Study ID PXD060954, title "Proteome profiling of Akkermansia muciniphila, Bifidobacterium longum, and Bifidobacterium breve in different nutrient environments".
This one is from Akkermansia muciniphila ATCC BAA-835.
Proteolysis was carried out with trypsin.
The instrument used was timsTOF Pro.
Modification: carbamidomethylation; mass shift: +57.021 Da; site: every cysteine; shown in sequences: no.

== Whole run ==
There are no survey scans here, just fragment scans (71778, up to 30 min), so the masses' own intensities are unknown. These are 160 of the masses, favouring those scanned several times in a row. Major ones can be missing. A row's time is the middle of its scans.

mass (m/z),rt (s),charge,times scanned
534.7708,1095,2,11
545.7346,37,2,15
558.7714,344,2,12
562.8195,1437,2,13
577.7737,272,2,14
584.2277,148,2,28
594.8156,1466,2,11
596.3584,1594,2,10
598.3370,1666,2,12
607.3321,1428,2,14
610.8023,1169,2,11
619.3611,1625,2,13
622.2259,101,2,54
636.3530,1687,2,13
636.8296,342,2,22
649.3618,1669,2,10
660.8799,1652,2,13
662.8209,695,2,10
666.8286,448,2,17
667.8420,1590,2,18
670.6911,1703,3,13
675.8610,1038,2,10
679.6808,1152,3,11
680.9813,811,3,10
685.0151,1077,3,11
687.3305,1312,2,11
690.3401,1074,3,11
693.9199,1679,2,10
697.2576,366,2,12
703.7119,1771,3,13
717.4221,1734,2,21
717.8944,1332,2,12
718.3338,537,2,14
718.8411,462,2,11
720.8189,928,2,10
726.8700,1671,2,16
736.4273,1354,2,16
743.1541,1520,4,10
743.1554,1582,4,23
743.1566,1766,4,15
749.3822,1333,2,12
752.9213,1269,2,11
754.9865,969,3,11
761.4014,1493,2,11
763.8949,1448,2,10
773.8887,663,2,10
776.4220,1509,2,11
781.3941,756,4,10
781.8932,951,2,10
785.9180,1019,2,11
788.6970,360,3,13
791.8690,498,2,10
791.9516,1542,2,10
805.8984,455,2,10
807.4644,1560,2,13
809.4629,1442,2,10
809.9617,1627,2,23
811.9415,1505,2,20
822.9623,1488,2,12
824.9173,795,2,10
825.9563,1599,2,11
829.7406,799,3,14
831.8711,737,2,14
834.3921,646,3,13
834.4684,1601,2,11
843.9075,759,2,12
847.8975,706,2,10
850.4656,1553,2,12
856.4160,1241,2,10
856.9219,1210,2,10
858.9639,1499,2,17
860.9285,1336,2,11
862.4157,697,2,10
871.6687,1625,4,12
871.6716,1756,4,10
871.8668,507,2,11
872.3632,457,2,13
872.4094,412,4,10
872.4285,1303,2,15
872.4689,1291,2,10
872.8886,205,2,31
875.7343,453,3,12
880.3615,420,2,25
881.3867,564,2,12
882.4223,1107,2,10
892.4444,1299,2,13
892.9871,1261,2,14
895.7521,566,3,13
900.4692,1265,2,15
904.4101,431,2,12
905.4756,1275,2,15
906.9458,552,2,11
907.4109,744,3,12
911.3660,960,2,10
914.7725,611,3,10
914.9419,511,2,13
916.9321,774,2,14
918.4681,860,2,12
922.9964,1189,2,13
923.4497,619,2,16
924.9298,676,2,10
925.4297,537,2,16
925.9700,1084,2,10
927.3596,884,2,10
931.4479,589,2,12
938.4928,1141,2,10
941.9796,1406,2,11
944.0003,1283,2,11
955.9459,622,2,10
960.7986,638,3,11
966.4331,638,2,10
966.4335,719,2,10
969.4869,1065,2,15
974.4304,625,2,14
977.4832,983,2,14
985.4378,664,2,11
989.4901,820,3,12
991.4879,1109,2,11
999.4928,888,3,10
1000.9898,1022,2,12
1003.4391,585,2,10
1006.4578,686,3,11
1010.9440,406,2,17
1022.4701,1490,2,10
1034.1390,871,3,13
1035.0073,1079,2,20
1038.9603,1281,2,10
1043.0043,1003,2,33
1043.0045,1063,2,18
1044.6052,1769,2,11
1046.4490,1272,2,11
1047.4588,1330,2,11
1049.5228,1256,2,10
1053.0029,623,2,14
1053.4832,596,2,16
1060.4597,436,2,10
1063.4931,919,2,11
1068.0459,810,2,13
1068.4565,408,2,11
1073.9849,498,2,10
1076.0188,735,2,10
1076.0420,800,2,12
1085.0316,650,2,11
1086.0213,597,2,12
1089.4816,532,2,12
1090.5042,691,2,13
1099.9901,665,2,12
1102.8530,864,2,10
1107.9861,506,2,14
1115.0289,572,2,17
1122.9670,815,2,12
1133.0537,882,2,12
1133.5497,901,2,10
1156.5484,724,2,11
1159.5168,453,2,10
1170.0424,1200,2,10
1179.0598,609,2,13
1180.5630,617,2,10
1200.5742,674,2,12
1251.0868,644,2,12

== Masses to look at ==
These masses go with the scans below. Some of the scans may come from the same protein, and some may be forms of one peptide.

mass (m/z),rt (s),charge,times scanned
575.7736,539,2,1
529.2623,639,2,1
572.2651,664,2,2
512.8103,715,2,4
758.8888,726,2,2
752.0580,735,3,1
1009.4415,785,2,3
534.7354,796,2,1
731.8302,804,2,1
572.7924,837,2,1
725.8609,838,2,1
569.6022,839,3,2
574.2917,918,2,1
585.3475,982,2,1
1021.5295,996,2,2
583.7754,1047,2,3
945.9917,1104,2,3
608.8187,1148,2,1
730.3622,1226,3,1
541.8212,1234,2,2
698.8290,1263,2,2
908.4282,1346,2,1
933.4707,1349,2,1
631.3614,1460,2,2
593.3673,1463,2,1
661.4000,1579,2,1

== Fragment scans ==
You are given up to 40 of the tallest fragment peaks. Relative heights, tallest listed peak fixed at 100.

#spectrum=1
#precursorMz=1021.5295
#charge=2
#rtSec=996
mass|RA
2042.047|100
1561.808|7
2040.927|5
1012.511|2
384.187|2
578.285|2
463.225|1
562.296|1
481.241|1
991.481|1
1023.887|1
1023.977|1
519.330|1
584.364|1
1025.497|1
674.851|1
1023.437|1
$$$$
Ranked matches:
- PAGPSAPPLSEEPSAAPLTPR, probability 60%
Protein: Peptidoglycan glycosyltransferase (Amuc_0514, B2UNY2), if the peptide is right
Labelled peaks: 1561.808: y15; 481.241: b6; 578.285: b7; 463.225: b6-H2O; 1012.511: prec-H2O++; 2042.047: prec

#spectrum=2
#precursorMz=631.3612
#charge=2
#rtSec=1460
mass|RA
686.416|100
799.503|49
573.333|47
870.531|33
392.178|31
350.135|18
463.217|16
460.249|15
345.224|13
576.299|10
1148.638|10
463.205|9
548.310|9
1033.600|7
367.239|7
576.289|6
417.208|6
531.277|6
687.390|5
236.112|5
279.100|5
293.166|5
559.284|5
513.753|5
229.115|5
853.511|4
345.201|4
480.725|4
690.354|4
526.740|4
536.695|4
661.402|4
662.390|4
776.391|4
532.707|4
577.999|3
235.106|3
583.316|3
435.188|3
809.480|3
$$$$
Ranked matches:
- IDYALLLDGLR, probability 99%
Protein: Sulfate adenylyltransferase subunit 1 (cysN, B2URN7)
Labelled peaks: 345.224: y3; 460.249: y4; 573.333: y5; 686.416: y6; 799.503: y7; 870.531: y8; 1033.600: y9; 1148.638: y10; 229.115: b2; 392.178: b3; 463.217: b4; 576.299: b5; 853.511: y8-NH3; 235.106: internal YA; 350.135: internal DYA

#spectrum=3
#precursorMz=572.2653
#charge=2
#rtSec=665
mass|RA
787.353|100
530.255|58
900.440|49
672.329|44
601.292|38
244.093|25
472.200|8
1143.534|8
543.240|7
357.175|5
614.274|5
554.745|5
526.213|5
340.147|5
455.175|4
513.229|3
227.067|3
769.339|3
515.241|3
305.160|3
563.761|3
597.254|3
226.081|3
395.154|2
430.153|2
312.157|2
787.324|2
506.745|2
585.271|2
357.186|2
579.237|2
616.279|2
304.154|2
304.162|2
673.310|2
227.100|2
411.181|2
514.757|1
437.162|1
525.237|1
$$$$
Ranked matches:
- EGVADAPEMPK, probability 80%
Protein: a variant or close relative of Peptidoglycan glycosyltransferase (Amuc_0514, B2UNY2), if the peptide is right
Labelled peaks: 601.292: y5; 672.329: y6; 787.353: y7; 357.175: b4; 472.200: b5; 543.240: b6; 769.339: b8; 525.237: b6-H2O; 515.241: a6; 563.761: prec-NH3++; 1143.534: prec; 227.100: internal PE

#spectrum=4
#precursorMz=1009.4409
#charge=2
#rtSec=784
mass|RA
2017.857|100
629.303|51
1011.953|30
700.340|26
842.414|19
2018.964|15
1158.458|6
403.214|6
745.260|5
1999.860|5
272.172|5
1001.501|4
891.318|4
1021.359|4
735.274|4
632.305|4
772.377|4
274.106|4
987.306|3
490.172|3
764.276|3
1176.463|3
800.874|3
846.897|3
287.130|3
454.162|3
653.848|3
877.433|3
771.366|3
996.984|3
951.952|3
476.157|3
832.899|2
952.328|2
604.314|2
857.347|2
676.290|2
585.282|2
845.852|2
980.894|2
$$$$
Ranked matches:
- DSDTASGEQEGVAAAPEMPR, probability 90%
Protein: Peptidoglycan glycosyltransferase (Amuc_0514, B2UNY2)
Labelled peaks: 272.172: y2; 403.214: y3; 629.303: y5; 700.340: y6; 771.366: y7; 842.414: y8; 490.172: b5; 891.318: b9; 1176.463: b12; 745.260: b8-H2O; 1158.458: b12-H2O; 2017.857: prec

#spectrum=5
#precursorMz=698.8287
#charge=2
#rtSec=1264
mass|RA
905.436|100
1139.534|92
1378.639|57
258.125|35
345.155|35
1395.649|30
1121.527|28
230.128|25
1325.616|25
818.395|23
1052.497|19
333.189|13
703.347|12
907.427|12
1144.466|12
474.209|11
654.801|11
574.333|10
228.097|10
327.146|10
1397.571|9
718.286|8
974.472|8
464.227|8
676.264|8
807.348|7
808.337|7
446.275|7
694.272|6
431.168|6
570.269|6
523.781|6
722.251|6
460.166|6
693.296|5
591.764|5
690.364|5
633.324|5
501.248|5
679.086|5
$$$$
Ranked matches:
- AWSFSDEQLWK, probability 99%
Protein: Peptidoglycan glycosyltransferase (Amuc_0514, B2UNY2)
Labelled peaks: 333.189: y2; 446.275: y3; 574.333: y4; 818.395: y6; 905.436: y7; 1052.497: y8; 1139.534: y9; 570.269: y9++; 1325.616: y10; 258.125: b2; 345.155: b3; 694.272: b6; 1121.527: y9-H2O; 654.801: y10-NH3++; 327.146: b3-H2O; 474.209: b4-H2O; 676.264: b6-H2O; 230.128: a2; 460.166: internal SDEQ

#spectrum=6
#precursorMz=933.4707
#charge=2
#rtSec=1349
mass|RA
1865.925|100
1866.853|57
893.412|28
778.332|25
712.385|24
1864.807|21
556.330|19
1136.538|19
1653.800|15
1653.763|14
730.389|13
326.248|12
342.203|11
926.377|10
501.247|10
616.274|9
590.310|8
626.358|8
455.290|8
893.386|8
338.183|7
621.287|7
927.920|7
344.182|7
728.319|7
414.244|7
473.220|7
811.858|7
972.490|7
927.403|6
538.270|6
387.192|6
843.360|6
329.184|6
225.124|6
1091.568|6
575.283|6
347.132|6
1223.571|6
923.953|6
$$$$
Ranked matches:
- IVLETSSPLFYDYYR, probability 99%
Protein: Sulfate adenylyltransferase subunit 1 (cysN, B2URN7)
Labelled peaks: 338.183: y2; 501.247: y3; 616.274: y4; 1136.538: y8; 1223.571: y9; 1653.763: y13; 326.248: b3; 455.290: b4; 556.330: b5; 730.389: b7; 712.385: b7-H2O; 1865.925: prec; 342.203: internal VLE; 344.182: internal LET

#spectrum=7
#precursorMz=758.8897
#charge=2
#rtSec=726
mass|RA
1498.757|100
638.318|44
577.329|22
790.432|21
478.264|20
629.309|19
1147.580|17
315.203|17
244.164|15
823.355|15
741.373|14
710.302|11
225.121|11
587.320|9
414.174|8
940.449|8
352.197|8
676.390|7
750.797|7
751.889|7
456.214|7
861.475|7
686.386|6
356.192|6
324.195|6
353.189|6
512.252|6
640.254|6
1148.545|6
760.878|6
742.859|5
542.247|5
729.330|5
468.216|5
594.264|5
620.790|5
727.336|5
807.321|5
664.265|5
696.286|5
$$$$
Ranked matches:
- QIQDGNANVVYAPK, probability 99%
Protein: Peptidoglycan glycosyltransferase (Amuc_0514, B2UNY2)
Labelled peaks: 244.164: y2; 315.203: y3; 478.264: y4; 577.329: y5; 676.390: y6; 790.432: y7; 861.475: y8; 1147.580: y11; 638.318: y12++; 542.247: b5; 727.336: b7; 940.449: b9; 629.309: y12-H2O++; 225.121: b2-NH3; 352.197: b3-H2O; 353.189: b3-NH3; 468.216: b4-NH3; 710.302: b7-NH3; 823.355: b8-H2O

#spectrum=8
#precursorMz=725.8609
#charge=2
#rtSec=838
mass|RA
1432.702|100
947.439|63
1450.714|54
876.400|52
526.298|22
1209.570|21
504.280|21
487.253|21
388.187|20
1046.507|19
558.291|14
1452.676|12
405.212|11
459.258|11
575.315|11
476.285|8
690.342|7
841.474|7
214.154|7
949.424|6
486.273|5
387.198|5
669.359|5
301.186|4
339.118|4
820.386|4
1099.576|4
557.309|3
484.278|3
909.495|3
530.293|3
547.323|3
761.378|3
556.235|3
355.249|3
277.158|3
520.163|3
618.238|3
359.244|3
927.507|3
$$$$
Ranked matches:
- QIYVAGEDSELAR, probability 99%
Protein: Sulfate adenylyltransferase subunit 1 (cysN, B2URN7)
Labelled peaks: 690.342: y6; 947.439: y9; 1046.507: y10; 1209.570: y11; 405.212: b3; 504.280: b4; 575.315: b5; 761.378: b7; 876.400: b8; 387.198: b3-H2O; 388.187: b3-NH3; 486.273: b4-H2O; 487.253: b4-NH3; 557.309: b5-H2O; 558.291: b5-NH3; 214.154: a2; 476.285: a4; 547.323: a5; 1450.714: prec

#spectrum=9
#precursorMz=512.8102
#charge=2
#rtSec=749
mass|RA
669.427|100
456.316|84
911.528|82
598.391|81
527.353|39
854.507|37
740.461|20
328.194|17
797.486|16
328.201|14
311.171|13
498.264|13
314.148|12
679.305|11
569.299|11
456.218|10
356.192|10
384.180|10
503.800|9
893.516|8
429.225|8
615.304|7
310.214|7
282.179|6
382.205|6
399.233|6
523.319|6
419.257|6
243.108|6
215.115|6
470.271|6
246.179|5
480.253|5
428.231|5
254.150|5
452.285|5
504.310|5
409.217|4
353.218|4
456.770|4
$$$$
Ranked matches:
- LGGGAAAAPIVK, probability 99%
Protein: Peptidoglycan glycosyltransferase (Amuc_0514, B2UNY2)
Labelled peaks: 246.179: y2; 456.316: y4; 527.353: y5; 598.391: y6; 669.427: y7; 740.461: y8; 797.486: y9; 854.507: y10; 911.528: y11; 356.192: b5; 498.264: b7; 569.299: b8; 409.217: b6-H2O; 480.253: b7-H2O; 470.271: a7; 503.800: prec-H2O++; 243.108: internal GGGA; 282.179: internal API; 310.214: internal PIV; 311.171: internal AAAP; 353.218: internal AAPI

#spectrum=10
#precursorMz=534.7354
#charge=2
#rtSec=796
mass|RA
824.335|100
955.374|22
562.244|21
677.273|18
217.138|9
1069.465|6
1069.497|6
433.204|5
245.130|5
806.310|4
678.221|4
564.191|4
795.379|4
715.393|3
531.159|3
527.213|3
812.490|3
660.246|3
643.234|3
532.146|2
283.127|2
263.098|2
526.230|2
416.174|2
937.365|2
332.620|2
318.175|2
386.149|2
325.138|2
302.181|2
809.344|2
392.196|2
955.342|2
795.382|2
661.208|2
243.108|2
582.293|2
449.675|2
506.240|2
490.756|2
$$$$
Ranked matches:
- LMFDEDGNK, probability 99%
Protein: Peptidoglycan glycosyltransferase (Amuc_0514, B2UNY2)
Labelled peaks: 318.175: y3; 433.204: y4; 562.244: y5; 677.273: y6; 824.335: y7; 955.374: y8; 245.130: b2; 392.196: b3; 416.174: y4-NH3; 660.246: y6-NH3; 937.365: y8-H2O; 217.138: a2

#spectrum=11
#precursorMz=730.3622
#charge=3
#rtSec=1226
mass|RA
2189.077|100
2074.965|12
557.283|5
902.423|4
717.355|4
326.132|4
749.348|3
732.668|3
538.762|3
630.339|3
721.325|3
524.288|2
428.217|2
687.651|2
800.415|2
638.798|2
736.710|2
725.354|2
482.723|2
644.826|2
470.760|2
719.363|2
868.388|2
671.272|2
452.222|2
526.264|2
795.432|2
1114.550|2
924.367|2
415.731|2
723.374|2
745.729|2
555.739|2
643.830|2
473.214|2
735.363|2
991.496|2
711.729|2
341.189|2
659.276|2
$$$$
Ranked matches:
- LPTGPINHMDPLWEQVEGR, probability 60%
Protein: Peptidoglycan glycosyltransferase (Amuc_0514, B2UNY2), if the peptide is right
Labelled peaks: 717.355: y6; 452.222: y7++; 557.283: y9++; 415.731: b8++; 538.762: b10++; 643.830: b12++; 902.423: y15-NH3++; 2189.077: prec

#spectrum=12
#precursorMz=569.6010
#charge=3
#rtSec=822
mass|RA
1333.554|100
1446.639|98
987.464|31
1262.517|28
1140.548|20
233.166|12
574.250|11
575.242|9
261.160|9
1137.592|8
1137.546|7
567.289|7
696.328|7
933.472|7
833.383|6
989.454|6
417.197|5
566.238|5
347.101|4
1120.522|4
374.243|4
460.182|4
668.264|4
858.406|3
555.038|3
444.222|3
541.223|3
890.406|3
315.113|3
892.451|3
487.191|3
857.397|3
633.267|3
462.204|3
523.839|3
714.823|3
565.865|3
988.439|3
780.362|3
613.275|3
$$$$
Ranked matches:
- FIIADCPGHEQYTR, probability 99%
Protein: Sulfate adenylyltransferase subunit 1 (cysN, B2URN7)
Labelled peaks: 567.289: y4; 696.328: y5; 833.383: y6; 417.197: y6++; 890.406: y7; 987.464: y8; 574.250: y9++; 1262.517: y10; 1333.554: y11; 1446.639: y12; 780.362: y13++; 261.160: b2; 374.243: b3; 714.823: y12-H2O++; 233.166: a2; 315.113: internal CPG; 347.101: internal ADC; 460.182: internal IADC

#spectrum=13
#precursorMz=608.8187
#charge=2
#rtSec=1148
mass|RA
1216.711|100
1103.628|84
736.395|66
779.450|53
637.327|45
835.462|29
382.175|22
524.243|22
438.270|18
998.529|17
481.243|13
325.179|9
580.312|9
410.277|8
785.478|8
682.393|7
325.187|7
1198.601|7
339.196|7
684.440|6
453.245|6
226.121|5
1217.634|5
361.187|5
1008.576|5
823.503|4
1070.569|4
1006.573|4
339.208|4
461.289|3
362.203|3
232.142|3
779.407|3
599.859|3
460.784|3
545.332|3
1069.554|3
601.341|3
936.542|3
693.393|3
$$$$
Ranked matches:
- FAYVVLYEGR, probability 99%
Protein: Peptidoglycan glycosyltransferase (Amuc_0514, B2UNY2)
Labelled peaks: 232.142: y2; 361.187: y3; 524.243: y4; 637.327: y5; 736.395: y6; 835.462: y7; 998.529: y8; 1069.554: y9; 382.175: b3; 481.243: b4; 580.312: b5; 693.393: b6; 453.245: a4; 362.203: internal YVV

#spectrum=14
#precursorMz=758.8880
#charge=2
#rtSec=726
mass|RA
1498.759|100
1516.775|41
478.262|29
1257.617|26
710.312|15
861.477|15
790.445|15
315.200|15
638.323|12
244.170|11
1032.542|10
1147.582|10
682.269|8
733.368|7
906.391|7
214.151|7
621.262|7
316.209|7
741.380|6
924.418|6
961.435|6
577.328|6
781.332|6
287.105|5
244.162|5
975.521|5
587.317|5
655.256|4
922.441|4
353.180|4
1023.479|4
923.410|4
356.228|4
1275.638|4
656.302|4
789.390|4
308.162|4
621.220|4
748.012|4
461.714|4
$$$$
Same precursor as scan 7 and at about the same time. Recurring here: scan 7's y2, y3, y4, y5, y7, y8, y11 and y12++.
Ranked matches:
- QIQDGNANVVYAPK, probability 99%
Protein: Peptidoglycan glycosyltransferase (Amuc_0514, B2UNY2)
Labelled peaks: 244.162: y2; 315.200: y3; 478.262: y4; 577.328: y5; 790.445: y7; 861.477: y8; 975.521: y9; 1032.542: y10; 1147.582: y11; 1275.638: y12; 638.323: y12++; 656.302: b6; 1257.617: y12-H2O; 353.180: b3-NH3; 710.312: b7-NH3; 922.441: b9-H2O; 923.410: b9-NH3; 214.151: a2; 1516.775: prec

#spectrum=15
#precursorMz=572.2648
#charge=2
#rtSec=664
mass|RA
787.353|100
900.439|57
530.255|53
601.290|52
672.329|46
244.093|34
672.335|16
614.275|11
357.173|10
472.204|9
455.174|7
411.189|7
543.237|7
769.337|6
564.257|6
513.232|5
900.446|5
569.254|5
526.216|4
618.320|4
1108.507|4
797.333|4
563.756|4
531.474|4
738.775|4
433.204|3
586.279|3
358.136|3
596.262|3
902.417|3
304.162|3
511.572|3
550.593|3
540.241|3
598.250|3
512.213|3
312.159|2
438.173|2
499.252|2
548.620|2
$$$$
Ranked matches:
- EGVADAPEMPK, probability 80%
Protein: a variant or close relative of Peptidoglycan glycosyltransferase (Amuc_0514, B2UNY2), if the peptide is right
Labelled peaks: 601.290: y5; 672.335: y6; 787.353: y7; 357.173: b4; 472.204: b5; 543.237: b6; 769.337: b8; 563.756: prec-NH3++

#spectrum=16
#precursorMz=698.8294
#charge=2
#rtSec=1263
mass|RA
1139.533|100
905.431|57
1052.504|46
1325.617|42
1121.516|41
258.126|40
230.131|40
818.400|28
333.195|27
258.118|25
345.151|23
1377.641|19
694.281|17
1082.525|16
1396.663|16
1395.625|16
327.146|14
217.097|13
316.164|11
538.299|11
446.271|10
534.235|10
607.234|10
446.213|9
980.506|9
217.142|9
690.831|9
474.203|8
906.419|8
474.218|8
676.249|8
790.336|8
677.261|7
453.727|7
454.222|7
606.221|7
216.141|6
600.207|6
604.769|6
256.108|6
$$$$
The same precursor as scan 5 and at about the same time. Shared peaks include that scan's b6, y2, y3, y6, y7, y8, y9 and y10.
Ranked matches:
- AWSFSDEQLWK, probability 99%
Protein: Peptidoglycan glycosyltransferase (Amuc_0514, B2UNY2)
Labelled peaks: 333.195: y2; 446.271: y3; 818.400: y6; 905.431: y7; 1052.504: y8; 1139.533: y9; 1325.617: y10; 258.126: b2; 345.151: b3; 694.281: b6; 316.164: y2-NH3; 1121.516: y9-H2O; 327.146: b3-H2O; 474.218: b4-H2O; 230.131: a2

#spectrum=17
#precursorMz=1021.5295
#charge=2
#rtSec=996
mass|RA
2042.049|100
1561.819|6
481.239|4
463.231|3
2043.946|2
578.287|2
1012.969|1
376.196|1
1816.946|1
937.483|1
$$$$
Ranked matches:
- PAGPSAPPLSEEPSAAPLTPR, probability 60%
Protein: Peptidoglycan glycosyltransferase (Amuc_0514, B2UNY2), if the peptide is right
Labelled peaks: 1561.819: y15; 1816.946: y18; 937.483: y19++; 481.239: b6; 578.287: b7; 463.231: b6-H2O; 2042.049: prec

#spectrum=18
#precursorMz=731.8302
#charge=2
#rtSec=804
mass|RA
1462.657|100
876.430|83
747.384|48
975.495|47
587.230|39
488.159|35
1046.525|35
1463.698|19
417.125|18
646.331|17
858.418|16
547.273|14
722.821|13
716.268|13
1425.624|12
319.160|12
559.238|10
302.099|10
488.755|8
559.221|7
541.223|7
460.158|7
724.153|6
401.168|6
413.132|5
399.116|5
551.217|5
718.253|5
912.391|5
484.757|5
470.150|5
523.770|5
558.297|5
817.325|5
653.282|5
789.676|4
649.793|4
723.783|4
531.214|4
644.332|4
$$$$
Ranked matches:
- GEDDAVETVDLGDK, probability 99%
Protein: Peptidoglycan glycosyltransferase (Amuc_0514, B2UNY2)
Labelled peaks: 319.160: y3; 547.273: y5; 646.331: y6; 747.384: y7; 876.430: y8; 975.495: y9; 1046.525: y10; 523.770: y10++; 302.099: b3; 417.125: b4; 488.159: b5; 587.230: b6; 716.268: b7; 817.325: b8; 858.418: y8-H2O; 399.116: b4-H2O; 470.150: b5-H2O; 559.238: a6; 722.821: prec-H2O++; 1462.657: prec; 401.168: internal DDAV

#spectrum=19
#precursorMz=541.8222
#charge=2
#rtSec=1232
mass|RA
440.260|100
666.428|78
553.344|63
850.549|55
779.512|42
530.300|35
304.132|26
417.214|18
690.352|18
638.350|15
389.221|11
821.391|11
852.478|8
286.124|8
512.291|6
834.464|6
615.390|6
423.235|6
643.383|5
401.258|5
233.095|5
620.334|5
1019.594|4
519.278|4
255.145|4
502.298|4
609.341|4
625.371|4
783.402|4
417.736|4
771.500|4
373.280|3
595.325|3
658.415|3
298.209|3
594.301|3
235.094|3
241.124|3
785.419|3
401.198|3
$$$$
Ranked matches:
- TMALLIPAPR, probability 99%
Protein: Peptidoglycan glycosyltransferase (Amuc_0514, B2UNY2)
Labelled peaks: 440.260: y4; 553.344: y5; 666.428: y6; 779.512: y7; 850.549: y8; 233.095: b2; 304.132: b3; 417.214: b4; 530.300: b5; 643.383: b6; 255.145: y2-NH3; 423.235: y4-NH3; 286.124: b3-H2O; 512.291: b5-H2O; 625.371: b6-H2O; 389.221: a4; 615.390: a6; 298.209: internal ALL

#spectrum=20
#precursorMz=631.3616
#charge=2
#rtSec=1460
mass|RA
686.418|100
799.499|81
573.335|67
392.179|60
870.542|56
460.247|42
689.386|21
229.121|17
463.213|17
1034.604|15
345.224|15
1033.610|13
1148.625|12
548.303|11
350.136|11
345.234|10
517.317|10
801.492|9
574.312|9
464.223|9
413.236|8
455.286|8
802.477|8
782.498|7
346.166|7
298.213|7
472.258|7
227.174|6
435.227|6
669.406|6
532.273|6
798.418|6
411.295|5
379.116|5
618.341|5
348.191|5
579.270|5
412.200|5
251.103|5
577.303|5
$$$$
Same precursor as scan 2 and at about the same time. Shared peaks include scan 2's y3, y4, y5, y6, y7, y8, y9 and y10.
Ranked matches:
- IDYALLLDGLR, probability 99%
Protein: Sulfate adenylyltransferase subunit 1 (cysN, B2URN7)
Labelled peaks: 345.224: y3; 460.247: y4; 573.335: y5; 686.418: y6; 799.499: y7; 870.542: y8; 1033.610: y9; 1148.625: y10; 229.121: b2; 392.179: b3; 463.213: b4; 689.386: b6; 802.477: b7; 669.406: y6-NH3; 227.174: internal LL; 298.213: internal ALL; 348.191: internal YAL; 350.136: internal DYA; 411.295: internal ALLL; 455.286: internal LLLD; 1034.604: y9 iso1

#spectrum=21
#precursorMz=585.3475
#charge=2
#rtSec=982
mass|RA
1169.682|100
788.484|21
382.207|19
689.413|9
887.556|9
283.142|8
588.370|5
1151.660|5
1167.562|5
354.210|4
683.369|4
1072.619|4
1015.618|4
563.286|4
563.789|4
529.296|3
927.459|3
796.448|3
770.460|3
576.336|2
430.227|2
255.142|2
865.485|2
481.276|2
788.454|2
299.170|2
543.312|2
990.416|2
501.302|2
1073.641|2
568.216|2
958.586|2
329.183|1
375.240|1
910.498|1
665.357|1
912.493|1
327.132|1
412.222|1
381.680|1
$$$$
Ranked matches:
- PGGAVVTTLNLK, probability 99%
Protein: Peptidoglycan glycosyltransferase (Amuc_0514, B2UNY2)
Labelled peaks: 588.370: y5; 689.413: y6; 788.484: y7; 887.556: y8; 958.586: y9; 1015.618: y10; 1072.619: y11; 283.142: b4; 382.207: b5; 481.276: b6; 683.369: b8; 796.448: b9; 910.498: b10; 665.357: b8-H2O; 255.142: a4; 354.210: a5; 576.336: prec-H2O++; 1169.682: prec; 329.183: internal TLN; 430.227: internal TTLN

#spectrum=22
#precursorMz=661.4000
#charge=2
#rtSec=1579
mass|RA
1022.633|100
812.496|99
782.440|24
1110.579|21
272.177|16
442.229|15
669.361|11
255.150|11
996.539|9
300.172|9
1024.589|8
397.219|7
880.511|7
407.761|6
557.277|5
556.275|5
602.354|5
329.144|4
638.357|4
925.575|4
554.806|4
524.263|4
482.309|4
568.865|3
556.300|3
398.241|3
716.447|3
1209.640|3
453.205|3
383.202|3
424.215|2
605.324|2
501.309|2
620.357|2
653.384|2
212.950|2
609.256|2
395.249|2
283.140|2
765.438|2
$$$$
Ranked matches:
- WLPLPLTNVIR, probability 99%
Protein: Peptidoglycan glycosyltransferase (Amuc_0514, B2UNY2)
Labelled peaks: 501.309: y4; 602.354: y5; 812.496: y7; 925.575: y8; 1022.633: y9; 300.172: b2; 397.219: b3; 398.241: y7-NH3++; 272.177: a2
Likely interfering peptide: IVNDVLIDFFK, charge 2, m/z 661.87; its peaks: 442.229: b4; 556.275: y4; 782.440: y6; 1110.579: y9; 1209.640: y10

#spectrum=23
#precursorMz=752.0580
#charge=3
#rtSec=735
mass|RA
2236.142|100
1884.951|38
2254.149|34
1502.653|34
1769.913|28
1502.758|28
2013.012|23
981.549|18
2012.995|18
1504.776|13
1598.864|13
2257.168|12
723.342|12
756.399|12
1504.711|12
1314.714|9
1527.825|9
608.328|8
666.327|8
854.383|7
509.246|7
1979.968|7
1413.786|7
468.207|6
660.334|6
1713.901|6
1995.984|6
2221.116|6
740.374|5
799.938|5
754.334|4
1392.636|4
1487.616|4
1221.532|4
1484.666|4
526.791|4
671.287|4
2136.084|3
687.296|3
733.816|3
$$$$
Compared with scan 7, this peptide measures about 737.39 Da heavier. Moved by the same mass: scan 7's y2 to 981.549 (y8 here), y5 to 1314.714 (y11 here), y6 to 1413.786 (y12 here), y7 to 1527.825 (y13 here), y8 to 1598.864 (y14 here).
Ranked matches:
- QIQDGNANVVYAPKPQEVQR, probability 99%
Protein: Peptidoglycan glycosyltransferase (Amuc_0514, B2UNY2)
Labelled peaks: 756.399: y6; 981.549: y8; 526.791: y9++; 608.328: y10++; 1314.714: y11; 1413.786: y12; 1527.825: y13; 1598.864: y14; 799.938: y14++; 1769.913: y16; 1884.951: y17; 2013.012: y18; 1995.984: y18-NH3; 468.207: b4-NH3; 2254.149: prec

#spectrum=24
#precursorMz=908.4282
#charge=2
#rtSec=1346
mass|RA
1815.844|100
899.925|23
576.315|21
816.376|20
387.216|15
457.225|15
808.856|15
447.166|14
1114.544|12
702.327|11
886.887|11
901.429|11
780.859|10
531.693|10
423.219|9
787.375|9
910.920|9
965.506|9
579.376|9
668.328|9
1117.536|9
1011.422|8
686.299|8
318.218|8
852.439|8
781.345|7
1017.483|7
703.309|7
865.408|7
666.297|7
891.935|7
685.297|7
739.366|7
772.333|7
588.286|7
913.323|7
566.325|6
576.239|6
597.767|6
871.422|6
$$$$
Ranked matches:
- ALAMSNNPFMYQMGLK, probability 90%
Protein: Peptidoglycan glycosyltransferase (Amuc_0514, B2UNY2)
Labelled peaks: 576.315: y5; 739.366: y6; 1017.483: y8; 1114.544: y9; 780.859: y13++; 816.376: y14++; 588.286: b6; 702.327: b7; 772.333: y13-NH3++; 685.297: b7-NH3; 899.925: prec-NH3++; 447.166: internal MSNN

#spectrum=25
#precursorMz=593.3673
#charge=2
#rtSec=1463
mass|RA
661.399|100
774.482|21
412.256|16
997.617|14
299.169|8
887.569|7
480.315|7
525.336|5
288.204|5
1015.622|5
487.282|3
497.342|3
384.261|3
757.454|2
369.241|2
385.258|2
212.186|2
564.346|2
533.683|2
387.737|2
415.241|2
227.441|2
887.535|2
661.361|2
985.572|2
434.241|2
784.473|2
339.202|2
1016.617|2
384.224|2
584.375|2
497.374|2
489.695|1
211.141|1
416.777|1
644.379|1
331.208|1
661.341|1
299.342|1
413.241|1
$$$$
Ranked matches:
- GLQLLPIYIR, probability 99%
Protein: Peptidoglycan glycosyltransferase (Amuc_0514, B2UNY2)
Labelled peaks: 288.204: y2; 564.346: y4; 661.399: y5; 774.482: y6; 887.569: y7; 1015.622: y8; 299.169: b3; 412.256: b4; 525.336: b5; 434.241: y3-NH3; 757.454: y6-NH3; 384.261: a4; 497.342: a5; 211.141: internal LP; 1016.617: y8 iso1

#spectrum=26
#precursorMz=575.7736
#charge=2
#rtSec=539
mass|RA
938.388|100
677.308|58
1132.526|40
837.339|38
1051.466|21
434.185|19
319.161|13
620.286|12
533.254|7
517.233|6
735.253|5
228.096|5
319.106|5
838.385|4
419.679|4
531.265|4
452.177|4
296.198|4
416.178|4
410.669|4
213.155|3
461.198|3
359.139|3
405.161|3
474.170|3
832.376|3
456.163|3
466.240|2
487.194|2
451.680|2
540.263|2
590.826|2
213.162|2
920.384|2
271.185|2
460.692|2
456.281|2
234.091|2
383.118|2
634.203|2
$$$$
Ranked matches:
- VLTCGSVDDGK, probability 99%
Protein: Sulfate adenylyltransferase subunit 1 (cysN, B2URN7)
Labelled peaks: 319.161: y3; 434.185: y4; 533.254: y5; 620.286: y6; 677.308: y7; 837.339: y8; 938.388: y9; 1051.466: y10; 213.162: b2; 531.265: b5; 832.376: b8; 416.178: y4-H2O; 920.384: y9-H2O; 460.692: y9-H2O++; 517.233: y10-H2O++; 296.198: b3-H2O; 319.106: internal TCG

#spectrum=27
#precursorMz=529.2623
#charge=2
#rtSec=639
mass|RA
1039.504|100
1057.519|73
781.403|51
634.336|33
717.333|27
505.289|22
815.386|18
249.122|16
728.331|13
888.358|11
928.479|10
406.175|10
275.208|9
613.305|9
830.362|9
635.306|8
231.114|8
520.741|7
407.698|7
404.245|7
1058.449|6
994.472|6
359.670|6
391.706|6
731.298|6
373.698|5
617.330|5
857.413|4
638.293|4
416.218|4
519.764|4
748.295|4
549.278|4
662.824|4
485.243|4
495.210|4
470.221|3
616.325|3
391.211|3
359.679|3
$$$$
Ranked matches:
- EFFETEKK, probability 99%
Protein: Peptidoglycan glycosyltransferase (Amuc_0514, B2UNY2)
Labelled peaks: 275.208: y2; 404.245: y3; 505.289: y4; 634.336: y5; 781.403: y6; 391.211: y6++; 928.479: y7; 616.325: y5-H2O; 406.175: b3-H2O; 249.122: a2; 520.741: prec-NH3++; 1057.519: prec

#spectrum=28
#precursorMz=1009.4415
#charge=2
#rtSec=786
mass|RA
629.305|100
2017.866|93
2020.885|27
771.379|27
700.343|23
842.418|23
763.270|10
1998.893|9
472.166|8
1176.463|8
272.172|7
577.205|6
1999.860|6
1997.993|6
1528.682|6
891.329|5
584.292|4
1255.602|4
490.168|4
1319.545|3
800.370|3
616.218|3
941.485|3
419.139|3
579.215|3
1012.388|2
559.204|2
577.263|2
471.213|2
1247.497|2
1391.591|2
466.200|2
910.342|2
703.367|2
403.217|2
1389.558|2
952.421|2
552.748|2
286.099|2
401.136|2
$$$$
Same precursor as scan 4 and at about the same time. Shared peaks include scan 4's b9, b12, y2, y5, y6, y7 and y8.
Ranked matches:
- DSDTASGEQEGVAAAPEMPR, probability 99%
Protein: Peptidoglycan glycosyltransferase (Amuc_0514, B2UNY2)
Labelled peaks: 272.172: y2; 629.305: y5; 700.343: y6; 771.379: y7; 842.418: y8; 941.485: y9; 1255.602: y12; 1528.682: y15; 800.370: y16++; 419.139: b4; 577.205: b6; 763.270: b8; 891.329: b9; 1176.463: b12; 1247.497: b13; 1389.558: b15; 472.166: b5-H2O; 559.204: b6-H2O; 616.218: b7-H2O; 2017.866: prec

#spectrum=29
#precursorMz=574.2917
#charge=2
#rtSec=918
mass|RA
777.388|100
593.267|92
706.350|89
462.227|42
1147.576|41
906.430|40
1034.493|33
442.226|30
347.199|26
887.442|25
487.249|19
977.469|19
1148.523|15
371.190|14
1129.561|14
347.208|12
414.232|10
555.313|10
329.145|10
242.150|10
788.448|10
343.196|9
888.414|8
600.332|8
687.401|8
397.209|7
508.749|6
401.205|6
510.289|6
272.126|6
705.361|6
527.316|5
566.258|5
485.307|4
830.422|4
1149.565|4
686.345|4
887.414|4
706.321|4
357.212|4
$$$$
Ranked matches:
- LGAEALMDTAR, probability 99%
Protein: Peptidoglycan glycosyltransferase (Amuc_0514, B2UNY2)
Labelled peaks: 347.199: y3; 462.227: y4; 593.267: y5; 706.350: y6; 777.388: y7; 906.430: y8; 977.469: y9; 1034.493: y10; 242.150: b3; 371.190: b4; 442.226: b5; 555.313: b6; 686.345: b7; 888.414: y8-H2O; 343.196: a4; 414.232: a5; 527.316: a6; 1147.576: prec; 329.145: internal GAEA
Likely interfering peptide: LFGTEIPNEK, charge 2, m/z 574.30; its peaks: 487.249: y4; 600.332: y5; 830.422: y7; 887.442: y8

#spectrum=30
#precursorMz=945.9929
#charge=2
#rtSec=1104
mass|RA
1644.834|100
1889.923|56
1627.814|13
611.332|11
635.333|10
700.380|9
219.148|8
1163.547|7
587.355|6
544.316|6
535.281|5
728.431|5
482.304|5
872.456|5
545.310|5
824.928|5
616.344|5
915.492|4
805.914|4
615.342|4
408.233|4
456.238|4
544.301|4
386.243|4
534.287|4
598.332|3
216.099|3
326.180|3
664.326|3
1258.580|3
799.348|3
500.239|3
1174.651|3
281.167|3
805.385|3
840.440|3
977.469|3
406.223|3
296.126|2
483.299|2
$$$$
Ranked matches:
- FVPISAIEGENVTQTTGK, probability 90%
Protein: Sulfate adenylyltransferase subunit 1 (cysN, B2URN7)
Labelled peaks: 534.287: y5; 635.333: y6; 1163.547: y11; 1644.834: y16; 872.456: y17++; 544.316: b5; 615.342: b6; 728.431: b7; 1627.814: y16-NH3; 219.148: a2; 587.355: a6

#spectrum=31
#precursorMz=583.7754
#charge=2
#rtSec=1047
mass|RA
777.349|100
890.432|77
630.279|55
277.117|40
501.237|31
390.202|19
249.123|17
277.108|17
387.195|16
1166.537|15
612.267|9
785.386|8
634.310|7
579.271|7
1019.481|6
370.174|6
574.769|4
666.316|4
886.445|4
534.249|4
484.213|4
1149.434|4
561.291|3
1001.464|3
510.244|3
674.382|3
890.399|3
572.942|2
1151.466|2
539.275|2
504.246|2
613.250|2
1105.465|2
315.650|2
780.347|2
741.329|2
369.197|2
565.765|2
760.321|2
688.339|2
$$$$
Ranked matches:
- FEIFENPDR, probability 99%
Protein: Peptidoglycan glycosyltransferase (Amuc_0514, B2UNY2)
Labelled peaks: 387.195: y3; 501.237: y4; 630.279: y5; 315.650: y5++; 777.349: y6; 890.432: y7; 1019.481: y8; 510.244: y8++; 277.117: b2; 390.202: b3; 666.316: b5; 780.347: b6; 370.174: y3-NH3; 484.213: y4-NH3; 612.267: y5-H2O; 613.250: y5-NH3; 760.321: y6-NH3; 1001.464: y8-H2O; 249.123: a2; 574.769: prec-H2O++; 1166.537: prec; 504.246: internal IFEN

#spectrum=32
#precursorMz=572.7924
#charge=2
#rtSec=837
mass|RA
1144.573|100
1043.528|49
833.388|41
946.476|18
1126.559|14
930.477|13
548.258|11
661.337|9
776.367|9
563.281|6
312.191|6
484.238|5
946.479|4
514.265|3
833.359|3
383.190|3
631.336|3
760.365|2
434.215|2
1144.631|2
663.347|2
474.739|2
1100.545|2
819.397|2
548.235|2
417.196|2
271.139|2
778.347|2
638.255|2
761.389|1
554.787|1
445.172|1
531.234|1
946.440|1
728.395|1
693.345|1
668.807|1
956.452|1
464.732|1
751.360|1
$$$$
Ranked matches:
- TPLGDINCVR, probability 99%
Protein: Peptidoglycan glycosyltransferase (Amuc_0514, B2UNY2)
Labelled peaks: 434.215: y3; 548.258: y4; 661.337: y5; 776.367: y6; 833.388: y7; 417.196: y7++; 946.476: y8; 1043.528: y9; 312.191: b3; 484.238: b5; 531.234: y4-NH3; 464.732: y8-H2O++; 693.345: b7-H2O; 1144.573: prec; 383.190: internal PLGD

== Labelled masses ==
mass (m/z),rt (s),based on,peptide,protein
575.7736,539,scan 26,VLTCGSVDDGK,cysN
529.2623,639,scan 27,EFFETEKK,Peptidoglycan glycosyltransferase (B2UNY2)
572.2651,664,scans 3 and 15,EGVADAPEMPK (uncertain),"a variant or close relative of Peptidoglycan glycosyltransferase (B2UNY2), if the peptide is right"
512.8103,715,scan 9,LGGGAAAAPIVK,Peptidoglycan glycosyltransferase (B2UNY2)
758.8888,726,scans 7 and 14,QIQDGNANVVYAPK,Peptidoglycan glycosyltransferase (B2UNY2)
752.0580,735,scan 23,QIQDGNANVVYAPKPQEVQR,Peptidoglycan glycosyltransferase (B2UNY2)
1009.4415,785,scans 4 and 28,DSDTASGEQEGVAAAPEMPR,Peptidoglycan glycosyltransferase (B2UNY2)
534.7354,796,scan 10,LMFDEDGNK,Peptidoglycan glycosyltransferase (B2UNY2)
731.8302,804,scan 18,GEDDAVETVDLGDK,Peptidoglycan glycosyltransferase (B2UNY2)
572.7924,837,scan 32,TPLGDINCVR,Peptidoglycan glycosyltransferase (B2UNY2)
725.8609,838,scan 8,QIYVAGEDSELAR,cysN
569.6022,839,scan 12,FIIADCPGHEQYTR,cysN
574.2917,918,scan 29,LGAEALMDTAR,Peptidoglycan glycosyltransferase (B2UNY2)
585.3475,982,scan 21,PGGAVVTTLNLK,Peptidoglycan glycosyltransferase (B2UNY2)
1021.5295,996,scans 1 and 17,PAGPSAPPLSEEPSAAPLTPR (uncertain),"Peptidoglycan glycosyltransferase (B2UNY2), if the peptide is right"
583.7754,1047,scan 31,FEIFENPDR,Peptidoglycan glycosyltransferase (B2UNY2)
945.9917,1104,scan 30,FVPISAIEGENVTQTTGK,cysN
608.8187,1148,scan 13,FAYVVLYEGR,Peptidoglycan glycosyltransferase (B2UNY2)
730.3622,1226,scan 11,LPTGPINHMDPLWEQVEGR (uncertain),"Peptidoglycan glycosyltransferase (B2UNY2), if the peptide is right"
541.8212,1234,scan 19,TMALLIPAPR,Peptidoglycan glycosyltransferase (B2UNY2)
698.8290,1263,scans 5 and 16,AWSFSDEQLWK,Peptidoglycan glycosyltransferase (B2UNY2)
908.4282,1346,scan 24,ALAMSNNPFMYQMGLK,Peptidoglycan glycosyltransferase (B2UNY2)
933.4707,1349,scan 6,IVLETSSPLFYDYYR,cysN
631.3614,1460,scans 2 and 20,IDYALLLDGLR,cysN
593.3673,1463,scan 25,GLQLLPIYIR,Peptidoglycan glycosyltransferase (B2UNY2)
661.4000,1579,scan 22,WLPLPLTNVIR,Peptidoglycan glycosyltransferase (B2UNY2)

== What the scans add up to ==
- Scans 2, 6, 8, 12, 20, 26 and 30: 6 peptides of Sulfate adenylyltransferase subunit 1 (cysN, B2URN7). These scans cover residues 18-28, 65-75, 98-111, 190-207, 384-398 and 457-469 of its 575 residues.
- Scans 4, 5, 7, 9, 10, 13, 14, 16, 18, 19, 21, 22, 23, 24, 25, 27, 28, 29, 31 and 32: 17 peptides of Peptidoglycan glycosyltransferase (Amuc_0514, B2UNY2). These scans cover residues 50-63, 66-85, 124-133, 157-165, 186-196, 203-213, 229-238, 297-305, 316-327, 443-479, 554-573, 640-649 and 654-673 of its 822 residues. Scans 1, 3, 11, 15 and 17 may belong here too.